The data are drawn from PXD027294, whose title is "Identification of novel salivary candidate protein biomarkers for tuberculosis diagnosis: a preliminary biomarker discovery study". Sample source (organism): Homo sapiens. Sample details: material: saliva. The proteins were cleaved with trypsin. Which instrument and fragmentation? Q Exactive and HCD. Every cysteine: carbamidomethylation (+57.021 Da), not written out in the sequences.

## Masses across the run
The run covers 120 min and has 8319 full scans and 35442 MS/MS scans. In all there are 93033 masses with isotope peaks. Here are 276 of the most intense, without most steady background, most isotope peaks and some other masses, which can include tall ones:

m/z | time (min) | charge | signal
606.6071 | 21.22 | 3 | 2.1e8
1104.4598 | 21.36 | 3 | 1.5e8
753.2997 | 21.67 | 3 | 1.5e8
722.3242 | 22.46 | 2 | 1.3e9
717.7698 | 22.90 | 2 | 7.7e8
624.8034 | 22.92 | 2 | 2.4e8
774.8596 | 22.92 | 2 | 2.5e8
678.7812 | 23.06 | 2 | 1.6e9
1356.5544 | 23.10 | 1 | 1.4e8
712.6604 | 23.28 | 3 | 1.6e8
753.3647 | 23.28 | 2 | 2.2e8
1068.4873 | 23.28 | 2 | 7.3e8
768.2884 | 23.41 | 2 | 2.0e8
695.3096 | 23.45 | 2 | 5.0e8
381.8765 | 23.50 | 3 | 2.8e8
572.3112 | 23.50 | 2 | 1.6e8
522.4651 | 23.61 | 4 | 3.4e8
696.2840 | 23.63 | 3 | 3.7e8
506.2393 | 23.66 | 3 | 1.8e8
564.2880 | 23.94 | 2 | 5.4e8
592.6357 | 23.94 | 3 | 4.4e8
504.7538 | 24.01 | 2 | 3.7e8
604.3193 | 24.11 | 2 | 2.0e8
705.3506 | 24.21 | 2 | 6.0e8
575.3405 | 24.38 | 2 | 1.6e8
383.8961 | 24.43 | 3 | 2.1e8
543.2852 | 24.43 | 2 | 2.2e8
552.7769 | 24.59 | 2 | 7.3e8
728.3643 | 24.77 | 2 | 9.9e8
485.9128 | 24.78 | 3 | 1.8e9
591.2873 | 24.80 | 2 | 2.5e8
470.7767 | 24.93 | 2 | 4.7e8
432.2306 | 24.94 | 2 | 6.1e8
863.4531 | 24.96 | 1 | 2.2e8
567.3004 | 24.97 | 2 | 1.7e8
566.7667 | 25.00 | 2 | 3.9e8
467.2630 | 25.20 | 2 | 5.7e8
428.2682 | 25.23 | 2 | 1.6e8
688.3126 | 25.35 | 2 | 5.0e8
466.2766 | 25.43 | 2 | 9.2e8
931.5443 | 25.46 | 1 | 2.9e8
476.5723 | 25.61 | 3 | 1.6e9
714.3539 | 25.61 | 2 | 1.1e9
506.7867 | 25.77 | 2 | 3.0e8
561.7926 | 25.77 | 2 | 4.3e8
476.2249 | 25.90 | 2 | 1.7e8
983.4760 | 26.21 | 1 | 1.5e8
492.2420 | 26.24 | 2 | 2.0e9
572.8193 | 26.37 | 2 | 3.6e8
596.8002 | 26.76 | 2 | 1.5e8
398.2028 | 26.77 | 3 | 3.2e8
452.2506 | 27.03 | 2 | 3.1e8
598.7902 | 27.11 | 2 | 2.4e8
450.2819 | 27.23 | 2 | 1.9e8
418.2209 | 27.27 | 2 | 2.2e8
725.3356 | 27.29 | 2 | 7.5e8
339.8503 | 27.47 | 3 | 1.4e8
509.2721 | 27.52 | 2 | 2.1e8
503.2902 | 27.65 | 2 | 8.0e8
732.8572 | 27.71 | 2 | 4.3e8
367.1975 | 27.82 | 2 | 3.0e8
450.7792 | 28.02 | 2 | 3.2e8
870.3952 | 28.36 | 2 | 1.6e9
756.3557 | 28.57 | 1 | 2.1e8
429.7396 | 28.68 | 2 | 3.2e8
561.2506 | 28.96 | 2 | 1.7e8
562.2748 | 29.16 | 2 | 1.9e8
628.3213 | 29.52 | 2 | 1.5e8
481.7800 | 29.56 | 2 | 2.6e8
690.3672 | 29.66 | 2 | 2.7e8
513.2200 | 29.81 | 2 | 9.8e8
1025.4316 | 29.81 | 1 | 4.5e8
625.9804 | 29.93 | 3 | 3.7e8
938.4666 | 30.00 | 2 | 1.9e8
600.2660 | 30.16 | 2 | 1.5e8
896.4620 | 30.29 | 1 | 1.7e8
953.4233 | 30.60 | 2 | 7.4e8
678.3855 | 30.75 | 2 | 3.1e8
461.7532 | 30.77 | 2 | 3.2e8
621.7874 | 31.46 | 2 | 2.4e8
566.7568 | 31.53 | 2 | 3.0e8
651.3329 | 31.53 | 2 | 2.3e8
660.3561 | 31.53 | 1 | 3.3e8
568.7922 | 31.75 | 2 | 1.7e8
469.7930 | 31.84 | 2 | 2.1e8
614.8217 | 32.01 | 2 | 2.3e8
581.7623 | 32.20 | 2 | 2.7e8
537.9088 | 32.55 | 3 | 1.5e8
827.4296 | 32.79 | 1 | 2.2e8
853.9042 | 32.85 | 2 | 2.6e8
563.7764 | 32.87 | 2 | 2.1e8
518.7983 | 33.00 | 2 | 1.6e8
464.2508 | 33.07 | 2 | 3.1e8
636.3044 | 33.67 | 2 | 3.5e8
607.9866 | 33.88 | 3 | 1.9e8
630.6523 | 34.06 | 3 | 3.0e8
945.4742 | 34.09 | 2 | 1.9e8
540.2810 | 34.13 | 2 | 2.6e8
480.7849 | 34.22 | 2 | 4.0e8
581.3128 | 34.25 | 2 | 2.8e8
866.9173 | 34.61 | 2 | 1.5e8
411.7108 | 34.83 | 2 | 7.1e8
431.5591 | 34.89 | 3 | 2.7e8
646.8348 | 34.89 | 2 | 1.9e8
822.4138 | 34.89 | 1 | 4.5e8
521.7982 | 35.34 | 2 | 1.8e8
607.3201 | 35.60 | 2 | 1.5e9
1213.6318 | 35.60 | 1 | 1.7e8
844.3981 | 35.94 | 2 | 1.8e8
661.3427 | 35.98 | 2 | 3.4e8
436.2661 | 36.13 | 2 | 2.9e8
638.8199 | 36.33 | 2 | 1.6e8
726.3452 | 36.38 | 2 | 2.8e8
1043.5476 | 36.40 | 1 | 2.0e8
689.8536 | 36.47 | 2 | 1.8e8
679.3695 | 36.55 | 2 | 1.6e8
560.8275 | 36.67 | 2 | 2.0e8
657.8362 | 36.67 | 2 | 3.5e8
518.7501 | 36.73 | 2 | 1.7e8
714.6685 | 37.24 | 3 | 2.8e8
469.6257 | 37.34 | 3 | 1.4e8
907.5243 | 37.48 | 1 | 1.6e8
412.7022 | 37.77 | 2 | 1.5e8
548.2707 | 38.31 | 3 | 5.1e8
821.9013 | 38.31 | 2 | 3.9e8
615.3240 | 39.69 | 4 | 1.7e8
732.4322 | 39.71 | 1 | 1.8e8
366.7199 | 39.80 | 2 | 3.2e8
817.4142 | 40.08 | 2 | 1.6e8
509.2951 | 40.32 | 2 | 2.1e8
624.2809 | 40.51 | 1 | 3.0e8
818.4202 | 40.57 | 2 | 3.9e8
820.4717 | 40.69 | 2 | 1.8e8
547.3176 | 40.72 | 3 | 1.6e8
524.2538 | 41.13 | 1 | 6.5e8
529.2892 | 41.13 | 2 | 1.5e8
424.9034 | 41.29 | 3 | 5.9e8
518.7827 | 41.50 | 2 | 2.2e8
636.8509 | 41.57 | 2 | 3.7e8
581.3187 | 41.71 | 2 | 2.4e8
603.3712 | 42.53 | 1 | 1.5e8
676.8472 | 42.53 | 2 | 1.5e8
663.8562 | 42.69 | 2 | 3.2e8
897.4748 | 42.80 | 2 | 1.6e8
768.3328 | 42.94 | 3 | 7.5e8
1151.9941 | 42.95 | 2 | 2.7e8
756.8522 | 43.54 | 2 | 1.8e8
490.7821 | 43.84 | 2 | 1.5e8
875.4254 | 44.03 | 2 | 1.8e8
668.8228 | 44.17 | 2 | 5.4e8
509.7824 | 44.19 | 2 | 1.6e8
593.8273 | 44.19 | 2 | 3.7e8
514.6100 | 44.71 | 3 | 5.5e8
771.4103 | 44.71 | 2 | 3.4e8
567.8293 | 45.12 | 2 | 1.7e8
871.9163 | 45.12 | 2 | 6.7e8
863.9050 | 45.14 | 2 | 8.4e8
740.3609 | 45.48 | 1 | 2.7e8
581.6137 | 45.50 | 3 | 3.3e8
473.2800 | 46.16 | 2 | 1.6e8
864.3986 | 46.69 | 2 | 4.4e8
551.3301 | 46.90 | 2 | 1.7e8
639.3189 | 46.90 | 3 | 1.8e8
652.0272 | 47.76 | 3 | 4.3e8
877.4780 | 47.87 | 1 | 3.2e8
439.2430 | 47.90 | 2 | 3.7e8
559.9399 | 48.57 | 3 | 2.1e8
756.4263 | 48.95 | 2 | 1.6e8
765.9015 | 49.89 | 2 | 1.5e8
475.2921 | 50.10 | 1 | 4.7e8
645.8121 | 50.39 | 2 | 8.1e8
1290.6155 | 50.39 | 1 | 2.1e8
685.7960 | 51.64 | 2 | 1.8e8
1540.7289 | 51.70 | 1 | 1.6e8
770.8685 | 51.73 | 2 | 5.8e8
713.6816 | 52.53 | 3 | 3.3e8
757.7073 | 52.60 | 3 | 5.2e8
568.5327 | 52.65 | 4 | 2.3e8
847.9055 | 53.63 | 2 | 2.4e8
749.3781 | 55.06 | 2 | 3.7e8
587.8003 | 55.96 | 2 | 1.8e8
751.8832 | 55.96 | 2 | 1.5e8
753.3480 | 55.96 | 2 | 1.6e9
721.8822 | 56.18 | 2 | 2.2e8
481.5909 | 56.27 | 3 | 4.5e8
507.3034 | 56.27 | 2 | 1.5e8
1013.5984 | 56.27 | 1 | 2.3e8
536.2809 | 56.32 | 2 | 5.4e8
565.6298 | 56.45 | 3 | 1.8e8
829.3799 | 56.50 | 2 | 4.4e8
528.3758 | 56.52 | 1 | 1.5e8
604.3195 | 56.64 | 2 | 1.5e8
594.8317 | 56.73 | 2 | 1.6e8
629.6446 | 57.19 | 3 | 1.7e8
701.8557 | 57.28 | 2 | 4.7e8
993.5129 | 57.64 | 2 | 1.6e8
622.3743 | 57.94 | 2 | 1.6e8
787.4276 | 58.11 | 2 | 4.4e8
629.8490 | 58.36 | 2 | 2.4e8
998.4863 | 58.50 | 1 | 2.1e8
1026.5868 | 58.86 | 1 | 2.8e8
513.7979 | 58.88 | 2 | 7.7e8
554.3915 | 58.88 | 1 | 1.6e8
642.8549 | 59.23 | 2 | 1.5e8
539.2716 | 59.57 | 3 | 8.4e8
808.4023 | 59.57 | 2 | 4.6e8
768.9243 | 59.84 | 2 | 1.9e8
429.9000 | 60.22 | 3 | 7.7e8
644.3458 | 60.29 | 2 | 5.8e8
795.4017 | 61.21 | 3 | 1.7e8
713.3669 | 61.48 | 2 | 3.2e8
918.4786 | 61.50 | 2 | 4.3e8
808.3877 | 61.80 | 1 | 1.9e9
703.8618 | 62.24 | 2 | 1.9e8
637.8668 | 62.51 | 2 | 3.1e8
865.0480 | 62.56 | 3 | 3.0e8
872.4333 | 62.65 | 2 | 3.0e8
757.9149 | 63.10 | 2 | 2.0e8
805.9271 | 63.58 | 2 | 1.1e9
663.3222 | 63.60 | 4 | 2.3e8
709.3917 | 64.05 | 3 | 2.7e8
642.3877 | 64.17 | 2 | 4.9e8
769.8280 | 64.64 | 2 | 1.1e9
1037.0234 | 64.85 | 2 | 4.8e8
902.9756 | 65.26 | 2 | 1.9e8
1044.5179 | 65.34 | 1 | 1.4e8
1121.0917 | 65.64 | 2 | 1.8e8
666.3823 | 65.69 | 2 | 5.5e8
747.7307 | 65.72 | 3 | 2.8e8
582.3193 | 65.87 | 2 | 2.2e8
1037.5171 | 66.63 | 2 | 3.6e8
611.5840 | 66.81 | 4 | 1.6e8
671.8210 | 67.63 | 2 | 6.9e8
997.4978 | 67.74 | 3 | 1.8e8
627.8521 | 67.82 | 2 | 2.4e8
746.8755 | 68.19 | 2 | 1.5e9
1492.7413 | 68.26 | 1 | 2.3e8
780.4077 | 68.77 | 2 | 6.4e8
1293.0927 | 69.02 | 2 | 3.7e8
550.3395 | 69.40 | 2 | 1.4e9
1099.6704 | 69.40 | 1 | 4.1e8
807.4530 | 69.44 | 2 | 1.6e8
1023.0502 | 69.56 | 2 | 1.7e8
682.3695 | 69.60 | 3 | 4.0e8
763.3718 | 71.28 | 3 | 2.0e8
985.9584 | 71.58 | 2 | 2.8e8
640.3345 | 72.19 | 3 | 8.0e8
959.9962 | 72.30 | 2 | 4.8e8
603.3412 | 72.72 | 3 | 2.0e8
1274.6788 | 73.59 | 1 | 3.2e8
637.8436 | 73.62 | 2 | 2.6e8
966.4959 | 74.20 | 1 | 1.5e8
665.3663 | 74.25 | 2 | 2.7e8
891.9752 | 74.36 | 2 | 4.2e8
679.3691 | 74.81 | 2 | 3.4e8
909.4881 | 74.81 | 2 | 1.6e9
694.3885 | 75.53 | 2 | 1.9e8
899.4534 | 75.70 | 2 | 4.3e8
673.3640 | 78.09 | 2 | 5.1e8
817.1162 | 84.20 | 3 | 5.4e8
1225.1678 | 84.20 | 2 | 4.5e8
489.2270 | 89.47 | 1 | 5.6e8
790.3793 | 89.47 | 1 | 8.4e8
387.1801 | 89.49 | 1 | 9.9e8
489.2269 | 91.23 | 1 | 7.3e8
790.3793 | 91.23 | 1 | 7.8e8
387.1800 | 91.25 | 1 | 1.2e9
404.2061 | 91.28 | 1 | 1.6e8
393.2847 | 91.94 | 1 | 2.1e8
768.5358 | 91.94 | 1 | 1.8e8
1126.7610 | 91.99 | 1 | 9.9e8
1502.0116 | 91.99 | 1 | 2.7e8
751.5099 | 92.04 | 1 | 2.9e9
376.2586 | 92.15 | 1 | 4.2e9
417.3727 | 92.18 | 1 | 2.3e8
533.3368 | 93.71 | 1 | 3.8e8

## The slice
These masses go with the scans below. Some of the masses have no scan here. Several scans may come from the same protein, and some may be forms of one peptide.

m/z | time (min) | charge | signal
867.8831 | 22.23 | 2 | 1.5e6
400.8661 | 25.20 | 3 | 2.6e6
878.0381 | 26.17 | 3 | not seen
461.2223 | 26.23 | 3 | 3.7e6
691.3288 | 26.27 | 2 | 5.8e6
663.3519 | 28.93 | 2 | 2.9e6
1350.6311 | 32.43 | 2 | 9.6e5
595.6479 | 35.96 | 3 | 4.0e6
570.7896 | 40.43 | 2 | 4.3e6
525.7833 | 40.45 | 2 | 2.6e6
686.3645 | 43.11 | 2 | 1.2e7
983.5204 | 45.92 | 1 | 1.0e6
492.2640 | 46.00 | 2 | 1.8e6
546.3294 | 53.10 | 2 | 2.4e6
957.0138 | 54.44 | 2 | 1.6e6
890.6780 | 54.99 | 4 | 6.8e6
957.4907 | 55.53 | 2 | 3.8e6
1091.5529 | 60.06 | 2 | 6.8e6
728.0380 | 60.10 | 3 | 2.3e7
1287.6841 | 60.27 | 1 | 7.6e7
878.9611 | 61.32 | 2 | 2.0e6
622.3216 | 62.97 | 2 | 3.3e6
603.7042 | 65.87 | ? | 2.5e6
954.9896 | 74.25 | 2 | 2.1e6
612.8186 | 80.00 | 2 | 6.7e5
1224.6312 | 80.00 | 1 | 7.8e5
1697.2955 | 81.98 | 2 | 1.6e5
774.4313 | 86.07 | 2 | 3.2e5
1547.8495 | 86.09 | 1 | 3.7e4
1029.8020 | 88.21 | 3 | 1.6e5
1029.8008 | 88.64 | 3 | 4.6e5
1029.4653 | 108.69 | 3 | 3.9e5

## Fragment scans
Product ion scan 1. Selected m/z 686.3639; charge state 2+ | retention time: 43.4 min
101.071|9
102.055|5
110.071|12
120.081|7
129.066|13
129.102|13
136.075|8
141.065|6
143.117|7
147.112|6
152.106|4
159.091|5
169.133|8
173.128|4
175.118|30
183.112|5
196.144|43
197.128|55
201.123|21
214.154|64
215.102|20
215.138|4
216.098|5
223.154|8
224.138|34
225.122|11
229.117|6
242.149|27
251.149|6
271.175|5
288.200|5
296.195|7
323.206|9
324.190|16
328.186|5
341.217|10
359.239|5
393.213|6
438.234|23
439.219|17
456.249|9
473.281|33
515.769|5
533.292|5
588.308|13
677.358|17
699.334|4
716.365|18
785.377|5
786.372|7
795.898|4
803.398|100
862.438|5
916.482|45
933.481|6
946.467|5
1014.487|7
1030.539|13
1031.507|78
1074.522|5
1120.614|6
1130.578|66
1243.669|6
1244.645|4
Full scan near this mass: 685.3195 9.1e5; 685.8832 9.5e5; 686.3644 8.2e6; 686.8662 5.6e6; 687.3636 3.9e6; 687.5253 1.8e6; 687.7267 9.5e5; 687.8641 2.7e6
Marked peaks: 101.071: a1 | 173.128: IS-CO internal | 175.118: y1 | 183.112: IS-H2O internal | 201.123: IS internal | 214.154: a2 | 215.102: VD internal | 216.098: SQ internal | 224.138: b2-H2O | 225.122: b2-NH3 | 229.117: DI internal | 242.149: b2 | 271.175: y2-NH3 | 288.200: y2 | 323.206: b3-H2O | 324.190: b3-NH3 | 328.186: LVD internal | 341.217: b3 | 359.239: y3 | 438.234: b4-H2O | 439.219: b4-NH3 | 473.281: y4 | 588.308: y5 | 677.358: precursor-H2O++ | 699.334: y6-NH3 | 716.365: y6 | 786.372: y7-NH3 | 803.398: y7 | 916.482: y8 | 1014.487: y9-NH3 | 1031.507: y9 | 1130.578: y10 | 1243.669: y11
Peptide matches: {"QLVDISQDNALR": 0.99}
Source protein: SH3 domain-binding glutamic acid-rich-like protein 3 (SH3BGRL3, Q9H299)

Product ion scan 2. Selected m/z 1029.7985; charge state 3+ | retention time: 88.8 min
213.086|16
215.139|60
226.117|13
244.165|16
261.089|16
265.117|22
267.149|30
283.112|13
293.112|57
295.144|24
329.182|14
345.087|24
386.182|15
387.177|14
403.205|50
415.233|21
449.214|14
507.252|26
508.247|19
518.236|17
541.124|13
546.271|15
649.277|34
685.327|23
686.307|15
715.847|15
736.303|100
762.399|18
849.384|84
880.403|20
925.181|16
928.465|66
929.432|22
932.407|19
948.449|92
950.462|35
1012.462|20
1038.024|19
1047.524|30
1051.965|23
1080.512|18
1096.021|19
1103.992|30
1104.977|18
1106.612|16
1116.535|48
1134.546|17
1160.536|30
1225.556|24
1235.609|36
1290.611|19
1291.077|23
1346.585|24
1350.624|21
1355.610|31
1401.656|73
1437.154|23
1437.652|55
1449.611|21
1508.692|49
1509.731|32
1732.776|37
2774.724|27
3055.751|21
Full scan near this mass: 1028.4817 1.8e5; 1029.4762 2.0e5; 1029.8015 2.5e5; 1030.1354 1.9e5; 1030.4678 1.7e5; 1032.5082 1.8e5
Marked peaks: 215.139: b2 | 261.089: EM internal | 265.117: YE-CO internal | 293.112: YE internal | 329.182: LSQ internal | 386.182: y3-NH3 | 403.205: y3 | 507.252: b4 | 518.236: y4 | 649.277: y5 | 736.303: y6 | 849.384: y7 | 880.403: b7 | 948.449: y8 | 1047.524: y9 | 1051.965: y19-NH3++ | 1103.992: y20++ | 1116.535: y10-H2O | 1134.546: y10 | 1160.536: y21++ | 1235.609: y11 | 1346.585: y24-NH3++ | 1350.624: y12 | 1437.652: y13 | 1508.692: y14 | 1732.776: y16
Peptide matches: {"TLYEMELSQMQSHASDTSVVLSMDNNR via the M+1 peak": 0.85}
Source protein: Keratin, type II cytoskeletal 2 oral (KRT76, Q01546) (or a close relative), a common contaminant

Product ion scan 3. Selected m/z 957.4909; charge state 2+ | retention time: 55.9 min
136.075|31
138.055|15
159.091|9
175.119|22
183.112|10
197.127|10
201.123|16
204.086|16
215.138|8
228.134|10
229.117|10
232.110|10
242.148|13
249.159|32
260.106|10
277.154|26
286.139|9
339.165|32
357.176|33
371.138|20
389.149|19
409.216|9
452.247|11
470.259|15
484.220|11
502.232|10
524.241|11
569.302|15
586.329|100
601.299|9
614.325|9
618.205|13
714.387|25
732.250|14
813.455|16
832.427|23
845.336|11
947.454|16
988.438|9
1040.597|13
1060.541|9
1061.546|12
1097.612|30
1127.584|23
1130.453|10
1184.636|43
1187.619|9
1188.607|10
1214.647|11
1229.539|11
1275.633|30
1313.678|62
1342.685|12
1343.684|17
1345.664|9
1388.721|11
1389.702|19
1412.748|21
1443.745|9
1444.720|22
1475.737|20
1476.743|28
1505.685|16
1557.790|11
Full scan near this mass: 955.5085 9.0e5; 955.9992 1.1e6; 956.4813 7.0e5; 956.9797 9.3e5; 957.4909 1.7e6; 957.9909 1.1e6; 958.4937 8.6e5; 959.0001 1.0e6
Marked peaks: 159.091: W immonium | 175.119: y1 | 524.241: b5 | 832.427: y6 | 947.454: y7 | 1060.541: y8 | 1061.546: y8 13C | 1188.607: y9 | 1275.633: y10 | 1388.721: y11 | 1475.737: y12 | 1476.743: y12 13C
Peptide matches: {"LGEHSLSQLDWTEQIR via the M+2 peak": 0.90}
Source protein: Kallikrein-12 (KLK12, Q9UKR0)

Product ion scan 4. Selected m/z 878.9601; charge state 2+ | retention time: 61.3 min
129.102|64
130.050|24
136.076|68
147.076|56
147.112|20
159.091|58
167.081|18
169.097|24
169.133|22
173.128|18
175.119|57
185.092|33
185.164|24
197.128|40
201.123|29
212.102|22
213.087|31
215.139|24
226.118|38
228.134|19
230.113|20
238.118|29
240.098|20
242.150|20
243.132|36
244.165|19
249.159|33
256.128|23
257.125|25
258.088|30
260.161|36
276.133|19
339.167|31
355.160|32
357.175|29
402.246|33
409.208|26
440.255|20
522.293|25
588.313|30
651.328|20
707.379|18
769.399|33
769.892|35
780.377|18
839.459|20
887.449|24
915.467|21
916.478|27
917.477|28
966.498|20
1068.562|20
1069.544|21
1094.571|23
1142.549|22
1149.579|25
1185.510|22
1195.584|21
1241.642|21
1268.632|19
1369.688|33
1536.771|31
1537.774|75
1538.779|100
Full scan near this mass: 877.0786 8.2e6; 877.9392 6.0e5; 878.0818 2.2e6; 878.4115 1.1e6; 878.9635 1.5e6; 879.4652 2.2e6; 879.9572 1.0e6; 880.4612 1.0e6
Marked peaks: 130.050: y1-NH3 | 147.076: y1 | 242.150: y2-H2O | 243.132: y2-NH3 | 260.161: y2 | 440.255: b4 | 1094.571: b10 | 1241.642: b11 | 1369.688: b12
Peptide matches: {"KVPDPVLEESFQQLQ": 0.90}
Source protein: Periplakin (PPL, O60437)

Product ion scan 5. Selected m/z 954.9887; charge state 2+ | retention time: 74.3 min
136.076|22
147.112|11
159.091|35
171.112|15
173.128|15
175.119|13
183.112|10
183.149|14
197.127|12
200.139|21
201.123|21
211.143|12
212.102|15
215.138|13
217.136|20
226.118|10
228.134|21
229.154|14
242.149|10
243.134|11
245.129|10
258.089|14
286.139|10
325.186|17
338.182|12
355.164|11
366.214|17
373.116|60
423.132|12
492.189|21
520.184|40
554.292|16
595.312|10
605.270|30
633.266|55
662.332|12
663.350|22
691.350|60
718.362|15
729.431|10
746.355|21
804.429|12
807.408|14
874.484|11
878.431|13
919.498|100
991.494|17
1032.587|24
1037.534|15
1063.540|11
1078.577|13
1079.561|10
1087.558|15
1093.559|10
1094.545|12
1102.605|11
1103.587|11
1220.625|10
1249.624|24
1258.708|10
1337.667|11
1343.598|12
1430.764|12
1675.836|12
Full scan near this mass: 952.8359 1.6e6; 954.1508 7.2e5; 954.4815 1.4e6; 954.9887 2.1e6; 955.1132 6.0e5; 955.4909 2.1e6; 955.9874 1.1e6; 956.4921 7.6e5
Marked peaks: 211.143: y2-H2O | 217.136: a2 | 229.154: y2 | 245.129: b2 | 366.214: y3 | 595.312: y5 | 804.429: y7-H2O | 919.498: y8 | 1032.587: y9
Peptide matches: {"MIPCDFLIPVQTQHPI": 0.90}
Source protein: Glucose-6-phosphate isomerase (GPI, P06744)

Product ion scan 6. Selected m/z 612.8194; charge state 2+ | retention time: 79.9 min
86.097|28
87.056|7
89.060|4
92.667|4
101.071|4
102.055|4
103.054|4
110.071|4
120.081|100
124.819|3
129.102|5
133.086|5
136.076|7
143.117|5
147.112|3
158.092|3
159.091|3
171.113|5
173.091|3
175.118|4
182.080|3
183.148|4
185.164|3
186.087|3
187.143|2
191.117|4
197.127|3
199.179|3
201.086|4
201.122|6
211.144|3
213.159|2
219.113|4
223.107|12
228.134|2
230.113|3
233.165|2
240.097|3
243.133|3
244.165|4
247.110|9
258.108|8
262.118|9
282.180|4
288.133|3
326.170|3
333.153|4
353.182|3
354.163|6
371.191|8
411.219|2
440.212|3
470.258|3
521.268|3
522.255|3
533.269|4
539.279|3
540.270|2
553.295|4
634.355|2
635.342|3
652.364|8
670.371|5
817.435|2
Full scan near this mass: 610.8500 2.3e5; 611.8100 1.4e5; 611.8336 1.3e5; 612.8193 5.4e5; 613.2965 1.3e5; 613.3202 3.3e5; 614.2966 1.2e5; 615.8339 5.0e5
Marked peaks: 86.097: L/I immonium | 87.056: N immonium | 101.071: a1 | 102.055: E immonium | 120.081: F immonium | 158.092: NA-CO internal | 185.164: IV-CO internal | 186.087: NA internal | 191.117: AF-CO internal | 201.122: SL internal | 213.159: IV internal | 219.113: AF internal | 223.107: y2 | 230.113: a2 | 240.097: b2-H2O | 243.133: EI internal | 258.108: b2 | 262.118: FN internal | 333.153: FNA internal | 353.182: b3-H2O | 354.163: b3-NH3 | 371.191: b3 | 470.258: b4 | 539.279: b5-H2O | 540.270: b5-NH3 | 652.364: b6-H2O | 670.371: b6 | 817.435: b7
Peptide matches: {"QEIVSLFNAFG": 0.99}
Source protein: ERO1-like protein alpha (ERO1A, Q96HE7)

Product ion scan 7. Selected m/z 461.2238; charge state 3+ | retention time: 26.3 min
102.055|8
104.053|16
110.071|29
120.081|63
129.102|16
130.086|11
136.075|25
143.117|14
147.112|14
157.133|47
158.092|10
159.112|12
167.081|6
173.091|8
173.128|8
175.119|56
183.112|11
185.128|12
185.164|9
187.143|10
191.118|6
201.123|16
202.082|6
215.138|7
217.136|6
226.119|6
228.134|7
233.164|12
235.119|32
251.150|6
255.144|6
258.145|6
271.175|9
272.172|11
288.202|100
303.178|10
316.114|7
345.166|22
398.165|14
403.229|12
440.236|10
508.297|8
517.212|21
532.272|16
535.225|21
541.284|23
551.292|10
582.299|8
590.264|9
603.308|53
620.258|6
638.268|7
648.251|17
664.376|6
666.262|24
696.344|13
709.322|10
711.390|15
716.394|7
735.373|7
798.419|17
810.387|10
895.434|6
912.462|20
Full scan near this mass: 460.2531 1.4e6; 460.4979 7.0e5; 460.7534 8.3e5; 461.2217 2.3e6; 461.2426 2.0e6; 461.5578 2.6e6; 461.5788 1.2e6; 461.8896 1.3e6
Marked peaks: 102.055: E immonium | 104.053: M immonium | 110.071: H immonium | 158.092: y1-NH3 | 175.119: y1 | 226.119: PQ internal | 235.119: b2 | 271.175: y2-NH3 | 288.202: y2 | 316.114: AED internal | 345.166: b3-H2O | 398.165: PQGD internal | 403.229: y3 | 517.212: b5-H2O | 532.272: y4 | 535.225: b5 | 603.308: y5 | 638.268: a6 | 648.251: b6-H2O | 666.262: b6 | 716.394: y6
Peptide matches: {"HPQGDMIAEDIR": 0.99}
Source protein: Periplakin (PPL, O60437)
Another precursor seems to contribute: ALDGINSGITHAGR [z=3] - 185.128: b2 | 303.178: y3 | 440.236: y4 | 541.284: y5 | 711.390: y7 | 798.419: y8 | 912.462: y9

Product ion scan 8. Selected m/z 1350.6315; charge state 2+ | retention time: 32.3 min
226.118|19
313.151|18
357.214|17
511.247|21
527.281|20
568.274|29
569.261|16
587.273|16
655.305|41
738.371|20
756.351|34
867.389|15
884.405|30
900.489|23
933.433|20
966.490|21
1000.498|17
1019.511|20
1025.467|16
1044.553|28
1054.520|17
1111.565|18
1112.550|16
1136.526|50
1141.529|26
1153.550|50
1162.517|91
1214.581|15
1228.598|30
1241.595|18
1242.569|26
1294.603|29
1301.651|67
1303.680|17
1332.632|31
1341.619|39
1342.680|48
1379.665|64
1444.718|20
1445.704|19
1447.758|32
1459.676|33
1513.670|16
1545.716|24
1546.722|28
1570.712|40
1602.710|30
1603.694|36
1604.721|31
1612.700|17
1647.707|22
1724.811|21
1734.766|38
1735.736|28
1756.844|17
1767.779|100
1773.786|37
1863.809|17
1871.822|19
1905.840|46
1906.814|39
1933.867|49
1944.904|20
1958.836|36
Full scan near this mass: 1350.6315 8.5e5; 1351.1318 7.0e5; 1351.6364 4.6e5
Marked peaks: 511.247: y5 | 568.274: y6 | 655.305: y7 | 756.351: y8 | 867.389: y9-NH3 | 884.405: y9 | 966.490: b11 | 1141.529: y12 | 1228.598: y13 | 1241.595: b14 | 1341.619: precursor-H2O++ | 1459.676: y16 | 1647.707: y18 | 1734.766: y19 | 1871.822: y20 | 1944.904: b22 | 1958.836: y21
Peptide matches: {"LGGAGSISVSHSGMGSSSGSIQTSGGSGYK": 0.90}
Source protein: Keratin, type II cytoskeletal 2 oral (KRT76, Q01546) (or a close relative), a common contaminant

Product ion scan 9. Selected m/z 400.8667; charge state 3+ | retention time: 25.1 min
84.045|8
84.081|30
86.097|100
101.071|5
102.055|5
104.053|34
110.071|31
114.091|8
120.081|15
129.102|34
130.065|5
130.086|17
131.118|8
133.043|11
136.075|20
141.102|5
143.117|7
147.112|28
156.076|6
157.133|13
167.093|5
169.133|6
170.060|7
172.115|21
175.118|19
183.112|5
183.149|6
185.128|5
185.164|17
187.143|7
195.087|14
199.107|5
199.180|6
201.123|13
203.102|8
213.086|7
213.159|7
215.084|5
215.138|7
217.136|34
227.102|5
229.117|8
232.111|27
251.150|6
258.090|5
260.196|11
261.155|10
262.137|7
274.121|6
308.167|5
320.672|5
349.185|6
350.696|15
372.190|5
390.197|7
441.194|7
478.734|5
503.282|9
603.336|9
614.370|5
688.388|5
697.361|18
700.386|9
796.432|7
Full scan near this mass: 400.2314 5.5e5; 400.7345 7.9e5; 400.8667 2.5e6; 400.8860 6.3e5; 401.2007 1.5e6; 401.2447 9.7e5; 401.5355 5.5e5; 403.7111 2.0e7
Marked peaks: 84.045: E-H2O immonium | 84.081: K-NH3 immonium | 86.097: L/I immonium | 102.055: E immonium | 104.053: M immonium | 110.071: H immonium | 129.102: y1-H2O | 130.086: y1-NH3 | 133.043: C(cam) immonium | 147.112: y1 | 217.136: a2 | 261.155: y3 | 320.672: y6++ | 349.185: y7++ | 372.190: y4-H2O | 390.197: y4 | 478.734: y9++ | 503.282: y5 | 697.361: y7 | 796.432: y8
Peptide matches: {"MLCVGHLEGGK": 0.99}
Source protein: Kallikrein-1 (KLK1, P06870)

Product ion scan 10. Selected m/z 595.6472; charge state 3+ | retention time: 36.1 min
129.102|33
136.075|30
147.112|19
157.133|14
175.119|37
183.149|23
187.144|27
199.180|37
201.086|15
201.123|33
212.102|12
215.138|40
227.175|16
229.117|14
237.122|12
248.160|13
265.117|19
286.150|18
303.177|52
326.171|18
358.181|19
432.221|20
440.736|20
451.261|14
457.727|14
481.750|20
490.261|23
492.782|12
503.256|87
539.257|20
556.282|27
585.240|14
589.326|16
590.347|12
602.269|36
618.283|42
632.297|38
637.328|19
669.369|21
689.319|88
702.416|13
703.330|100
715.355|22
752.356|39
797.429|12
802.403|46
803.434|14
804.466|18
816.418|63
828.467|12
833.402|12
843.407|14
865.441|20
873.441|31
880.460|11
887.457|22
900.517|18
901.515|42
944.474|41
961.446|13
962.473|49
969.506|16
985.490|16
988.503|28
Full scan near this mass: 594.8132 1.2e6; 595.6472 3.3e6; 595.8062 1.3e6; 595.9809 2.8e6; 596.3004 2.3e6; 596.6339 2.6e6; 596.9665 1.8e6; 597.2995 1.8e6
Marked peaks: 175.119: y1 | 286.150: y2-NH3 | 303.177: y2 | 432.221: y3 | 440.736: b8-H2O++ | 503.256: y4 | 539.257: b5-NH3 | 556.282: b5 | 632.297: y5 | 669.369: b6 | 703.330: y6 | 797.429: b7 | 816.418: y7 | 880.460: b8-H2O | 887.457: y8 | 969.506: b9 | 988.503: y9
Peptide matches: {"KQNANLQTAIAEAEQR": 0.99}
Source protein: Keratin, type II cytoskeletal 2 oral (KRT76, Q01546) (or a close relative), a common contaminant

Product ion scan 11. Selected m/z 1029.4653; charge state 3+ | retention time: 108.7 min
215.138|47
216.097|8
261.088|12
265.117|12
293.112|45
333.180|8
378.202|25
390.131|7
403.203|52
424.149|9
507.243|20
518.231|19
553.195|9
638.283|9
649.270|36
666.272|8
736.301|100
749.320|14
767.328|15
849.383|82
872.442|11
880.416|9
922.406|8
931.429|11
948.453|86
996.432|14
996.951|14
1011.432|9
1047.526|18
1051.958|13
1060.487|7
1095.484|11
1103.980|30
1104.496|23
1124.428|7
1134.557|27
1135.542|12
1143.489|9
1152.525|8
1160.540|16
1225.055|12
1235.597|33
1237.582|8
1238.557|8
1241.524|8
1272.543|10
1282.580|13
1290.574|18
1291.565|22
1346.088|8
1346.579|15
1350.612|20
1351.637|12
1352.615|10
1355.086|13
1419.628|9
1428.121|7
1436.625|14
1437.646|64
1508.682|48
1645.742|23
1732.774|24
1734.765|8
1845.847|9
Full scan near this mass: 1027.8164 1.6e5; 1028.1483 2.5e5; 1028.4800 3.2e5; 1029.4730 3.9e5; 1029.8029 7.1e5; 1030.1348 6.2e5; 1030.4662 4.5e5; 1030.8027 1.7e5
Marked peaks: 215.138: b2 | 216.097: SQ internal | 261.088: EM internal | 265.117: YE-CO internal | 293.112: YE internal | 378.202: b3 | 390.131: EME internal | 403.203: y3 | 424.149: YEM internal | 507.243: b4 | 518.231: y4 | 553.195: YEME internal | 638.283: b5 | 649.270: y5 | 736.301: y6 | 749.320: b6-H2O | 767.328: b6 | 849.383: y7 | 880.416: b7 | 922.406: y17-NH3++ | 931.429: y8-NH3 | 948.453: y8 | 996.432: y18++ | 1011.432: b18-H2O++ | 1047.526: y9 | 1051.958: y19-NH3++ | 1060.487: y19++ | 1095.484: b9 | 1103.980: y20++ | 1134.557: y10 | 1160.540: y21++ | 1225.055: y22++ | 1235.597: y11 | 1290.574: y23++ | 1346.088: y24-H2O++ | 1346.579: y24-NH3++ | 1350.612: y12 | 1355.086: y24++ | 1419.628: y13-H2O | 1428.121: y25-NH3++ | 1436.625: y25++ | 1437.646: y13 | 1508.682: y14 | 1645.742: y15 | 1732.774: y16
Peptide matches: {"TLYEMELSQMQSHASDTSVVLSMDNNR": 0.99}
Source protein: Keratin, type II cytoskeletal 2 oral (KRT76, Q01546) (or a close relative), a common contaminant

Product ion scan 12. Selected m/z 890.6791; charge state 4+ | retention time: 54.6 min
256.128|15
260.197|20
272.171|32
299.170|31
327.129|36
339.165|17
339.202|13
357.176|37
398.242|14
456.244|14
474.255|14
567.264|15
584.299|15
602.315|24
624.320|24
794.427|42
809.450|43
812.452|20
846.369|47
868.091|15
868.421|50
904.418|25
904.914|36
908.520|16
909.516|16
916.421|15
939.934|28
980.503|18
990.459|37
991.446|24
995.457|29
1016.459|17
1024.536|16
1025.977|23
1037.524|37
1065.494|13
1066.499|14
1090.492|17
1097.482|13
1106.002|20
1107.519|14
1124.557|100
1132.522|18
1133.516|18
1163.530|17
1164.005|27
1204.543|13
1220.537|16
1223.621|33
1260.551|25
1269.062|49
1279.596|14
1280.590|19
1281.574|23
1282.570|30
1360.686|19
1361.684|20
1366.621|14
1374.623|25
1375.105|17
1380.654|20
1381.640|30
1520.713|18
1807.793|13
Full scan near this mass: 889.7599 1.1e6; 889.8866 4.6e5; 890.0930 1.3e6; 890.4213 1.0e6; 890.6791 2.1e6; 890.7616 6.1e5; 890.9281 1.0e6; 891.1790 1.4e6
Marked peaks: 272.171: y2 | 327.129: PND internal | 339.202: QPL internal | 357.176: b4-H2O | 456.244: b5-H2O | 474.255: b5 | 584.299: b6-H2O | 602.315: b6 | 624.320: y5 | 794.427: y7 | 812.452: b8 | 846.369: y23+++ | 904.418: y16++ | 904.914: y16++ 13C | 916.421: y25+++ | 939.934: y17++ | 980.503: y8 | 990.459: y18++ | 1025.977: y19++ | 1037.524: y9 | 1097.482: y20-NH3++ | 1106.002: y20++ | 1107.519: y10-NH3 | 1124.557: y10 | 1220.537: y22++ | 1223.621: y11 | 1260.551: y23-NH3++ | 1269.062: y23++ | 1281.574: b25-NH3++ | 1360.686: y12 | 1361.684: y12 13C | 1374.623: b26-NH3++ | 1520.713: y13
Peptide matches: {"VTSSVQPLPLPNDCATAGTECHVSGWGITNHPR via the M+1 peak": 0.99}
Source protein: Kallikrein-12 (KLK12, Q9UKR0)

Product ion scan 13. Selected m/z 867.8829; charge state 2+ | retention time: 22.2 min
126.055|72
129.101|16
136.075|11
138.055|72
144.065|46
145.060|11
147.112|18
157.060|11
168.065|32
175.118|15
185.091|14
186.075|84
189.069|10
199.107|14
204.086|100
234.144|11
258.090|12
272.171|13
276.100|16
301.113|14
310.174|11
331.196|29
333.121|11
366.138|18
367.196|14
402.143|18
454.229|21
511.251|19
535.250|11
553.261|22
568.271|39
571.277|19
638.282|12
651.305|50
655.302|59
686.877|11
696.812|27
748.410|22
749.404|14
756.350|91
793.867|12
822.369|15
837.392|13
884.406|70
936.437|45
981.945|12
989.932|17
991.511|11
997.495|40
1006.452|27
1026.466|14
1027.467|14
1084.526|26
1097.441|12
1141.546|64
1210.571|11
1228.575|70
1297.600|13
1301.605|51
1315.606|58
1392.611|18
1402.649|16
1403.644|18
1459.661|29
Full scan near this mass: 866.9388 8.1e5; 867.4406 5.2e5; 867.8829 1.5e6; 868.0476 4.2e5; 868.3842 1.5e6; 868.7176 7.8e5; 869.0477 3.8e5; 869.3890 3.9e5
Against scan 8, this peptide measures about 965.50 Da lighter. Recurring here: that scan's y5, y6, y7, y8, y9, y12, y13 and y16. Shifted by that mass: that scan's b14 to 276.100 (b3 here).
Marked peaks: 129.101: y1-H2O | 136.075: Y immonium | 145.060: b2 | 147.112: y1 | 189.069: GM internal | 258.090: b3-H2O | 276.100: b3 | 310.174: y2 | 333.121: b4 | 367.196: y3 | 402.143: b5-H2O | 454.229: y4 | 511.251: y5 | 568.271: y6 | 571.277: y12++ | 638.282: y7-NH3 | 655.302: y7 | 756.350: y8 | 884.406: y9 | 997.495: y10 | 1084.526: y11 | 1141.546: y12 | 1210.571: y13-H2O | 1228.575: y13 | 1297.600: y14-H2O | 1315.606: y14 | 1402.649: y15 | 1403.644: y15 13C | 1459.661: y16
Peptide matches: {"SGMGSSSGSIQTSGGSGYK": 0.99}
Source protein: Keratin, type II cytoskeletal 2 oral (KRT76, Q01546) (or a close relative), a common contaminant

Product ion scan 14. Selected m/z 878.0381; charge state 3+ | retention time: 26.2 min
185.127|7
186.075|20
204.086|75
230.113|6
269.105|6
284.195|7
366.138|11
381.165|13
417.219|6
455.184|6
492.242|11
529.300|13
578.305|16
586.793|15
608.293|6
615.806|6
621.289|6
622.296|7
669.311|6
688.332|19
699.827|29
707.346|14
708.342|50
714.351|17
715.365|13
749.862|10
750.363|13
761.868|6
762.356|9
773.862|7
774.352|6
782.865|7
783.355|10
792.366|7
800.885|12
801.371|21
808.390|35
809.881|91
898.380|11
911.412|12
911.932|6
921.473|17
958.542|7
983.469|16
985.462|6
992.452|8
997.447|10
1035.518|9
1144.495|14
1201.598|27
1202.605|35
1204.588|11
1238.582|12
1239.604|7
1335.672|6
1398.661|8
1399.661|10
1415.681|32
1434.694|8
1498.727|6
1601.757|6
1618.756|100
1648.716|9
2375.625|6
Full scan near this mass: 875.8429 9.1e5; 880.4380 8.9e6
Marked peaks: 186.075: ox HexNAc-H2O | 204.086: ox HexNAc | 366.138: ox HexHexNAc | 381.165: b3 | 578.305: y4 | 586.793: y9++ | 608.293: b5 | 621.289: b10++ | 707.346: y5 | 708.342: Y0++ | 808.390: y6 | 809.881: Y1++ | 911.412: Y2++ | 921.473: y7 | 985.462: b8 | 992.452: Y3++ | 1035.518: y8 | 1415.681: Y0 | 1618.756: Y1
Peptide matches: {"WGHN[Glycan:HexNAc2Hex5]ITEFQQR": 0.90}
Source protein: ERO1-like protein alpha (ERO1A, Q96HE7)

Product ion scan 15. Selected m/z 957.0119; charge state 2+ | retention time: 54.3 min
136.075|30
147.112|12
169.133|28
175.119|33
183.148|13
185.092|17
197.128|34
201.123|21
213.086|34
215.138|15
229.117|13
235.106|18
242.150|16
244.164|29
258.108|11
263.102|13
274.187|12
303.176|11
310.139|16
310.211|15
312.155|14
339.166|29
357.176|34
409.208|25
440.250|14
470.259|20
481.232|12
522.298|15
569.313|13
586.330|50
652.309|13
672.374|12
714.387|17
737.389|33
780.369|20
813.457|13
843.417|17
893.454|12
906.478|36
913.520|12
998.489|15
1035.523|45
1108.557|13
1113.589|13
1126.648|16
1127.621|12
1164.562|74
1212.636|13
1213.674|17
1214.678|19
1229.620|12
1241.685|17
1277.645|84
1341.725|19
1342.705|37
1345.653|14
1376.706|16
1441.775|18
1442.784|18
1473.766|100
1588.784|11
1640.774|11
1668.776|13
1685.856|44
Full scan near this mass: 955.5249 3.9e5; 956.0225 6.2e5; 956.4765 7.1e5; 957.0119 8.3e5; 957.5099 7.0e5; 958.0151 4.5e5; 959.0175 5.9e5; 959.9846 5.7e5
Marked peaks: 175.119: y1 | 303.176: y2 | 310.139: PDP internal | 310.211: PVL internal | 312.155: VPD internal | 409.208: VPDP internal | 440.250: b4 | 672.374: y5 | 737.389: y12++ | 843.417: y14++ | 906.478: y7 | 1035.523: y8 | 1164.562: y9 | 1277.645: y10 | 1376.706: y11 | 1473.766: y12 | 1588.784: y13 | 1685.856: y14
Peptide matches: {"KVPDPVLEESFQQLQR": 0.99}
Source protein: Periplakin (PPL, O60437)

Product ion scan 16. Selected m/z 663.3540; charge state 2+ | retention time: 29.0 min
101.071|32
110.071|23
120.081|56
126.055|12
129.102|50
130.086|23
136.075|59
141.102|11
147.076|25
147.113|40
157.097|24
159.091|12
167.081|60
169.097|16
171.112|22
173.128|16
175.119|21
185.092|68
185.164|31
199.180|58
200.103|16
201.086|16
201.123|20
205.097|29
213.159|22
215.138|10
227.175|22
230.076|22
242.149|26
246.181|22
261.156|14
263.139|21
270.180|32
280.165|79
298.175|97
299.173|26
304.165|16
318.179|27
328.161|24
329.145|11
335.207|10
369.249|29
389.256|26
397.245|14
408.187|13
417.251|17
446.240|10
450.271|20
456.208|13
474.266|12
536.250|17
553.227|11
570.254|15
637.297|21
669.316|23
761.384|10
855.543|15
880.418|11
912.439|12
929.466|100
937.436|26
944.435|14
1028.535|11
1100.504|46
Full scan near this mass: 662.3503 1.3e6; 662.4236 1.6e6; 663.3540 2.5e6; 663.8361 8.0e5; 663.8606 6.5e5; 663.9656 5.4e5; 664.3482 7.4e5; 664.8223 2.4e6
Marked peaks: 129.102: y1-H2O | 130.086: y1-NH3 | 147.113: y1 | 157.097: a2 | 167.081: b2-H2O | 185.092: b2 | 261.156: y2 | 270.180: a3 | 280.165: b3-H2O | 298.175: b3 | 328.161: NVN internal | 369.249: a4 | 397.245: b4 | 456.208: PASAE internal | 474.266: y4 | 570.254: PASAEN internal | 761.384: y7 | 912.439: y9-NH3 | 929.466: y9 | 1028.535: y10
Peptide matches: {"PSLVPASAENVNK": 0.99}
Source protein: Inter-alpha-trypsin inhibitor heavy chain H4 (ITIH4, Q14624)

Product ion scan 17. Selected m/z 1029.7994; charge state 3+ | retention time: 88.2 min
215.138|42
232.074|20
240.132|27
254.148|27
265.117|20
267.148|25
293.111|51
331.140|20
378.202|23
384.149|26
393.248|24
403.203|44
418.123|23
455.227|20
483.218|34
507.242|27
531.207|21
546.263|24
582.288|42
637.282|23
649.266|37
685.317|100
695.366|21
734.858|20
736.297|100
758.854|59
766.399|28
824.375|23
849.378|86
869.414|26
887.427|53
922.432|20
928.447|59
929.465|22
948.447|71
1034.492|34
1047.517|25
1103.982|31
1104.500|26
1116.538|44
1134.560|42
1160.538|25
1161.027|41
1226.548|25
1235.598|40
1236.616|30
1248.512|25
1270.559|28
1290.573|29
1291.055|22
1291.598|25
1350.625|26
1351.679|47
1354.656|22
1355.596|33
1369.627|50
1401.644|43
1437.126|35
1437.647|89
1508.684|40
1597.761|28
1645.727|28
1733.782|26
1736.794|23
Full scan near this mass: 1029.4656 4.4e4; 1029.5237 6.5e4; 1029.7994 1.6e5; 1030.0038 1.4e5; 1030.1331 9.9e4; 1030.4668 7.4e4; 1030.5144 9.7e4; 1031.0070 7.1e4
Marked peaks: 215.138: b2 | 265.117: YE-CO internal | 293.111: YE internal | 378.202: b3 | 403.203: y3 | 507.242: b4 | 649.266: y5 | 736.297: y6 | 849.378: y7 | 922.432: y17-NH3++ | 948.447: y8 | 1047.517: y9 | 1103.982: y20++ | 1116.538: y10-H2O | 1134.560: y10 | 1160.538: y21++ | 1226.548: b10 | 1235.598: y11 | 1290.573: y23++ | 1350.625: y12 | 1437.647: y13 | 1508.684: y14 | 1645.727: y15
Peptide matches: {"TLYEMELSQMQSHASDTSVVLSMDNNR via the M+1 peak": 0.90}
Source protein: Keratin, type II cytoskeletal 2 oral (KRT76, Q01546) (or a close relative), a common contaminant

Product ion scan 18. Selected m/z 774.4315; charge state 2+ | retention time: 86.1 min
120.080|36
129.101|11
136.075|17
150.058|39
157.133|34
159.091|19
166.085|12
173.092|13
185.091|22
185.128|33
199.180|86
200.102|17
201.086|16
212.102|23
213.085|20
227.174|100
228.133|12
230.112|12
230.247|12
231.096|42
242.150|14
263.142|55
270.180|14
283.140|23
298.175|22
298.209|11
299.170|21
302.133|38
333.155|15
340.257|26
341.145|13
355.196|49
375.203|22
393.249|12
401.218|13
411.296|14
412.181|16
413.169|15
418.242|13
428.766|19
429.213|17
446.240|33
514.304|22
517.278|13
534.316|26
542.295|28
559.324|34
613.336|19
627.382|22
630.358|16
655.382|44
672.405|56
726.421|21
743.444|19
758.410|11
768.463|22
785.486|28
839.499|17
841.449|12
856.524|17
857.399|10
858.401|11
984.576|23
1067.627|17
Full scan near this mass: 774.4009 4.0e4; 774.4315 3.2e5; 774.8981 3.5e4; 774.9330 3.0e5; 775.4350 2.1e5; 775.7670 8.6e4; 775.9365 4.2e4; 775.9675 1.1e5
Marked peaks: 120.080: F immonium | 150.058: y1 | 199.180: a2 | 227.174: b2 | 263.142: y2 | 298.209: LLA internal | 299.170: LAN internal | 302.133: TEA internal | 333.155: ANF internal | 340.257: b3 | 375.203: NFL internal | 411.296: b4 | 446.240: LANF internal | 655.382: b6-NH3 | 672.405: b6 | 768.463: b7-NH3 | 785.486: b7 | 839.499: b8-NH3 | 856.524: b8 | 984.576: b9 | 1067.627: b10-H2O
Peptide matches: {"ILLANFLAQTEALM": 0.99}
Source protein: Glucose-6-phosphate isomerase (GPI, P06744)

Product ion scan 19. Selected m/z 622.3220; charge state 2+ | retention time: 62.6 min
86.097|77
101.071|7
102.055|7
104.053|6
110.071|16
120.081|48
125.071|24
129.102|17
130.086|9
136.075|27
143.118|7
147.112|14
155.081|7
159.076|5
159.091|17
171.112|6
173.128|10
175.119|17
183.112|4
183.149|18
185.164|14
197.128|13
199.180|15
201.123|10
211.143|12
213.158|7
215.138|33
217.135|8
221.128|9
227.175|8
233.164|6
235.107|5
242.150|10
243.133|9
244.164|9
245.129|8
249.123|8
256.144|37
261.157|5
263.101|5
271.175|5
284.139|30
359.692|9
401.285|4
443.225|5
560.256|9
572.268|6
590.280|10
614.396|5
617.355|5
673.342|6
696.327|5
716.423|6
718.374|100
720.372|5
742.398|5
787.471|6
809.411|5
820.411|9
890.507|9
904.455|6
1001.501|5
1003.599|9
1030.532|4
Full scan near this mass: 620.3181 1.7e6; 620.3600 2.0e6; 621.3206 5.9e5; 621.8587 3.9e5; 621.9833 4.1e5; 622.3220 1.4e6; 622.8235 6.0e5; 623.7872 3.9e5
Marked peaks: 86.097: L/I immonium | 102.055: a1 | 120.081: F immonium | 129.102: y1-H2O | 130.086: y1-NH3 | 147.112: y1 | 159.091: W immonium | 183.149: LP-CO internal | 211.143: LP internal | 215.138: a2 | 221.128: TF-CO internal | 243.133: b2 | 249.123: TF internal | 256.144: PW-CO internal | 284.139: PW internal | 359.692: y6++ | 443.225: PPTF internal | 572.268: PPTFE internal | 718.374: y6 | 720.372: b6 | 904.455: y7 | 1001.501: y8
Peptide matches: {"ELPWPPTFEK": 0.99}
Source protein: Dipeptidyl peptidase 3 (DPP3, Q9NY33)

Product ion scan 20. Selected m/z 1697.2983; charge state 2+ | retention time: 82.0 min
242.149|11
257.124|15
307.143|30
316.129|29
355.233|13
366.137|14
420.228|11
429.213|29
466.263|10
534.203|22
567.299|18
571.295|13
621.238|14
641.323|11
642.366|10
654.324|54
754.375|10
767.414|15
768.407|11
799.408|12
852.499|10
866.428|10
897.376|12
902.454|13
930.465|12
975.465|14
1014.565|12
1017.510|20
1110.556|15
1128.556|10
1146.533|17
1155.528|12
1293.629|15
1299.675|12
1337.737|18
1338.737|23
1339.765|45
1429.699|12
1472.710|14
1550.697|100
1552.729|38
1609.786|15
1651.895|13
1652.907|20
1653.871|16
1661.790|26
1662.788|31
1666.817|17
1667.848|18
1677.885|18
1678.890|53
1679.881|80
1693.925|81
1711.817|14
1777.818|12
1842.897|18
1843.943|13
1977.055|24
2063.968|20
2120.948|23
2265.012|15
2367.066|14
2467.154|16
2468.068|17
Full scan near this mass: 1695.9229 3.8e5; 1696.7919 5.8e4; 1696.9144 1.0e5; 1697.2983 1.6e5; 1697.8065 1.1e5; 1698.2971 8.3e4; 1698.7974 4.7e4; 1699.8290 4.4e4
Marked peaks: 307.143: y2 | 316.129: b2 | 355.233: LLQ internal | 420.228: y3 | 429.213: b3 | 534.203: EPCF internal | 567.299: y4 | 654.324: y5 | 767.414: y6 | 930.465: y7 | 1017.510: y8 | 1110.556: b9-H2O | 1128.556: b9 | 1146.533: y9 | 1293.629: y10 | 1550.697: y12 | 1842.897: b17 | 2063.968: y17 | 2120.948: y18 | 2265.012: y20 | 2467.154: y22
Peptide matches: {"WELLQQQTTGSGPSSLEPCFESYISFLCK via the M+1 peak": 0.99}
Source protein: Keratin, type II cytoskeletal 2 oral (KRT76, Q01546) (or a close relative), a common contaminant

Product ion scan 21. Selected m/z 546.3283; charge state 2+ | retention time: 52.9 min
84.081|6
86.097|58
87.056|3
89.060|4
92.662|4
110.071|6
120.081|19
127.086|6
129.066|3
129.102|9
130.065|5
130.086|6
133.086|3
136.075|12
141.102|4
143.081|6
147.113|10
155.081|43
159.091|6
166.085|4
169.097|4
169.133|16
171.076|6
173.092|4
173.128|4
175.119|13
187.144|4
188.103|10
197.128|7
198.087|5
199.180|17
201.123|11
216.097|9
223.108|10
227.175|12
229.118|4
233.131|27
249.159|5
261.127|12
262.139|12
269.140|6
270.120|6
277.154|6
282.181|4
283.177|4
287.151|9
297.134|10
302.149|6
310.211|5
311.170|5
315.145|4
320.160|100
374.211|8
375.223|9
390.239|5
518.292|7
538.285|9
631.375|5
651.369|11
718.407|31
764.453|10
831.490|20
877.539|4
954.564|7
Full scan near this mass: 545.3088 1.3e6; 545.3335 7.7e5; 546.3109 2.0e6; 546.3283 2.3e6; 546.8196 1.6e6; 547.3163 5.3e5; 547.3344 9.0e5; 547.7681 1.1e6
Marked peaks: 84.081: K-NH3 immonium | 86.097: L/I immonium | 120.081: F immonium | 129.102: y1-H2O | 130.086: y1-NH3 | 147.113: y1 | 262.139: y2 | 518.292: y4 | 631.375: y5 | 718.407: y6 | 831.490: y7
Peptide matches: {"FLLSLQKDK": 0.99}
Source protein: Histone-lysine N-methyltransferase SETD2 (SETD2, Q9BYW2)
Another precursor seems to contribute: NTLIIYLDK [z=2] - 216.097: b2 | 375.223: y3 | 538.285: y4 | 651.369: y5 | 764.453: y6 | 877.539: y7

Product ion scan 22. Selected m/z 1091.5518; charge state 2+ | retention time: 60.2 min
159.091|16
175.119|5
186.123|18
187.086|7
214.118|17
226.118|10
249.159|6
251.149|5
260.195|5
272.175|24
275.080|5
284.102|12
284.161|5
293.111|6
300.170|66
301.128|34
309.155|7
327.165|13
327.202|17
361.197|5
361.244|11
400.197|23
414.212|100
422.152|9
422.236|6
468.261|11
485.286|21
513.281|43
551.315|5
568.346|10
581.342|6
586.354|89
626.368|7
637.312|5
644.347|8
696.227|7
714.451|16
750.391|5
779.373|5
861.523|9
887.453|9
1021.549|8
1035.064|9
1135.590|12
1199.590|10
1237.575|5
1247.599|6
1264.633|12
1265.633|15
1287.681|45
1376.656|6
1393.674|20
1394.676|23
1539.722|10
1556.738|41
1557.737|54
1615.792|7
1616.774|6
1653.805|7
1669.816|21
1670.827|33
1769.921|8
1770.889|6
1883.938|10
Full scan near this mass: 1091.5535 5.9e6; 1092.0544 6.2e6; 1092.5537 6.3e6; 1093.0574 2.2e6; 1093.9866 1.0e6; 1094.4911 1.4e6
Marked peaks: 159.091: W immonium | 186.123: NV-CO internal | 214.118: NV internal | 226.118: PQ internal | 260.195: y2 | 272.175: a2 | 275.080: NC internal | 293.111: YE internal | 300.170: b2 | 301.128: WN internal | 309.155: PQT-H2O internal | 327.165: PQT internal | 327.202: NVI internal | 361.244: y3 | 400.197: WNV internal | 414.212: b3 | 422.152: YEE internal | 485.286: a4 | 513.281: b4 | 568.346: y5-H2O | 586.354: y5 | 626.368: b5 | 714.451: y6 | 861.523: y7 | 1021.549: y8 | 1135.590: y9 | 1247.599: y10-NH3 | 1264.633: y10 | 1265.633: y10 13C | 1376.656: y11-NH3 | 1393.674: y11 | 1394.676: y11 13C | 1539.722: y12-NH3 | 1556.738: y12 | 1557.737: y12 13C | 1669.816: y13 | 1670.827: y13 13C
Peptide matches: {"IWNVIYEENCFKPQTIK": 0.99}
Source protein: ERO1-like protein alpha (ERO1A, Q96HE7)

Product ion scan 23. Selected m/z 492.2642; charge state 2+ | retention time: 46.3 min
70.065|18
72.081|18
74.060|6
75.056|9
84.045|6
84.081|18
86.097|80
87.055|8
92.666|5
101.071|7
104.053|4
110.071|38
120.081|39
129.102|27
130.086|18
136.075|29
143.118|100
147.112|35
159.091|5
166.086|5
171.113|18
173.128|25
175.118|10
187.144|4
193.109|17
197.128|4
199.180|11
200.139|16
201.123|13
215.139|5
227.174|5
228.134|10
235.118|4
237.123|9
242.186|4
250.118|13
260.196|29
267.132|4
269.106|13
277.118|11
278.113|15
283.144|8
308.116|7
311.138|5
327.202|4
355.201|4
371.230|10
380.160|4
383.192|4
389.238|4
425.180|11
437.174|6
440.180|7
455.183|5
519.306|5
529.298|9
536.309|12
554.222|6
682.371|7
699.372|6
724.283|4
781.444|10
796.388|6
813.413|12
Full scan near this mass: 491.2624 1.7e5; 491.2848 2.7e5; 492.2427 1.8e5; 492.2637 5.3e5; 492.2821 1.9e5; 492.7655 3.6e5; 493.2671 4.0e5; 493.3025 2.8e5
Marked peaks: 84.045: E-H2O immonium | 84.081: K-NH3 immonium | 86.097: L/I immonium | 87.055: N immonium | 120.081: F immonium | 129.102: y1-H2O | 130.086: y1-NH3 | 136.075: Y immonium | 143.118: a2 | 147.112: y1 | 171.113: b2 | 200.139: IN-CO internal | 228.134: IN internal | 242.186: y2-H2O | 250.118: NY-CO internal | 260.196: y2 | 277.118: FE internal | 278.113: NY internal | 283.144: YF-CO internal | 311.138: YF internal | 371.230: y3-H2O | 389.238: y3 | 425.180: NYF internal | 440.180: YFE internal | 536.309: y4 | 554.222: NYFE internal | 699.372: y5 | 796.388: y6-NH3 | 813.413: y6
Peptide matches: {"GINYFEIK": 0.99}
Source protein: Ezrin (EZR, P15311)

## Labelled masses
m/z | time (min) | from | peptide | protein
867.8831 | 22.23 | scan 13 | SGMGSSSGSIQTSGGSGYK | KRT76 (or a close relative), a contaminant
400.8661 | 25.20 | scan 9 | MLCVGHLEGGK | KLK1
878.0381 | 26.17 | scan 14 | WGHN[Glycan:HexNAc2Hex5]ITEFQQR | ERO1A
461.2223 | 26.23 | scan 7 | HPQGDMIAEDIR | PPL
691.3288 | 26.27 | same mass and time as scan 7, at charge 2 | HPQGDMIAEDIR | PPL
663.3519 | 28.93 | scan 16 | PSLVPASAENVNK | ITIH4
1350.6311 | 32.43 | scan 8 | LGGAGSISVSHSGMGSSSGSIQTSGGSGYK | KRT76 (or a close relative), a contaminant
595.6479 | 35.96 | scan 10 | KQNANLQTAIAEAEQR | KRT76 (or a close relative), a contaminant
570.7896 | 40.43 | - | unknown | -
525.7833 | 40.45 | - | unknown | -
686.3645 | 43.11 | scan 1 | QLVDISQDNALR | SH3BGRL3
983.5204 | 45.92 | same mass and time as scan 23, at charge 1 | GINYFEIK | EZR
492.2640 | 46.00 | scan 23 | GINYFEIK | EZR
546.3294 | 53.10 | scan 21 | FLLSLQKDK | SETD2
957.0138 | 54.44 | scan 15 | KVPDPVLEESFQQLQR | PPL
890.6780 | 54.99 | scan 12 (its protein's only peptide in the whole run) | VTSSVQPLPLPNDCATAGTECHVSGWGITNHPR via the M+1 peak | KLK12 (rests on one peptide)
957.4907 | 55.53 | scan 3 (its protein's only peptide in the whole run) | LGEHSLSQLDWTEQIR via the M+2 peak | KLK12 (rests on one peptide)
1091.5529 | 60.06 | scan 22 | IWNVIYEENCFKPQTIK | ERO1A
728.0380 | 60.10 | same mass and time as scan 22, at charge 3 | IWNVIYEENCFKPQTIK | ERO1A
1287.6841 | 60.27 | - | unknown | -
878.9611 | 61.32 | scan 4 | KVPDPVLEESFQQLQ | PPL
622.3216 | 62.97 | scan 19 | ELPWPPTFEK | DPP3
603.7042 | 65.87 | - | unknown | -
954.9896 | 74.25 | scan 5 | MIPCDFLIPVQTQHPI | GPI
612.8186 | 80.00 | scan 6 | QEIVSLFNAFG | ERO1A
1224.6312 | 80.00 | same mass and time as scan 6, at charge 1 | QEIVSLFNAFG | ERO1A
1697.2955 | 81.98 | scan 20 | WELLQQQTTGSGPSSLEPCFESYISFLCK via the M+1 peak | KRT76 (or a close relative), a contaminant
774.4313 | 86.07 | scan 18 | ILLANFLAQTEALM | GPI
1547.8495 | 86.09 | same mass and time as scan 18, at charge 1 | ILLANFLAQTEALM | GPI
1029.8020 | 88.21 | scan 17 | TLYEMELSQMQSHASDTSVVLSMDNNR via the M+1 peak | KRT76 (or a close relative), a contaminant
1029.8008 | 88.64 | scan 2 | TLYEMELSQMQSHASDTSVVLSMDNNR via the M+1 peak | KRT76 (or a close relative), a contaminant
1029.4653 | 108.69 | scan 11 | TLYEMELSQMQSHASDTSVVLSMDNNR | KRT76 (or a close relative), a contaminant

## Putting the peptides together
- Scans 2, 8, 10, 11, 13, 17 and 20: 5 peptides of Keratin, type II cytoskeletal 2 oral (KRT76, Q01546), a common contaminant. These scans cover residues 215-243, 320-346, 420-435 and 585-614 of its 638 residues.
- Scans 3 and 12: 2 peptides of Kallikrein-12 (KLK12, Q9UKR0). These scans cover residues 72-87 and 120-152 of its 248 residues.
- Scans 4, 7 and 15: 3 peptides of Periplakin (PPL, O60437). These scans cover residues 97-108 and 940-955 of its 1756 residues.
- Scans 5 and 18: 2 peptides of Glucose-6-phosphate isomerase (GPI, P06744). These scans cover residues 401-416 and 424-437 of its 558 residues.
- Scans 6, 14 and 22: 3 peptides of ERO1-like protein alpha (ERO1A, Q96HE7). These scans cover residues 199-215, 277-287 and 438-448 of its 468 residues.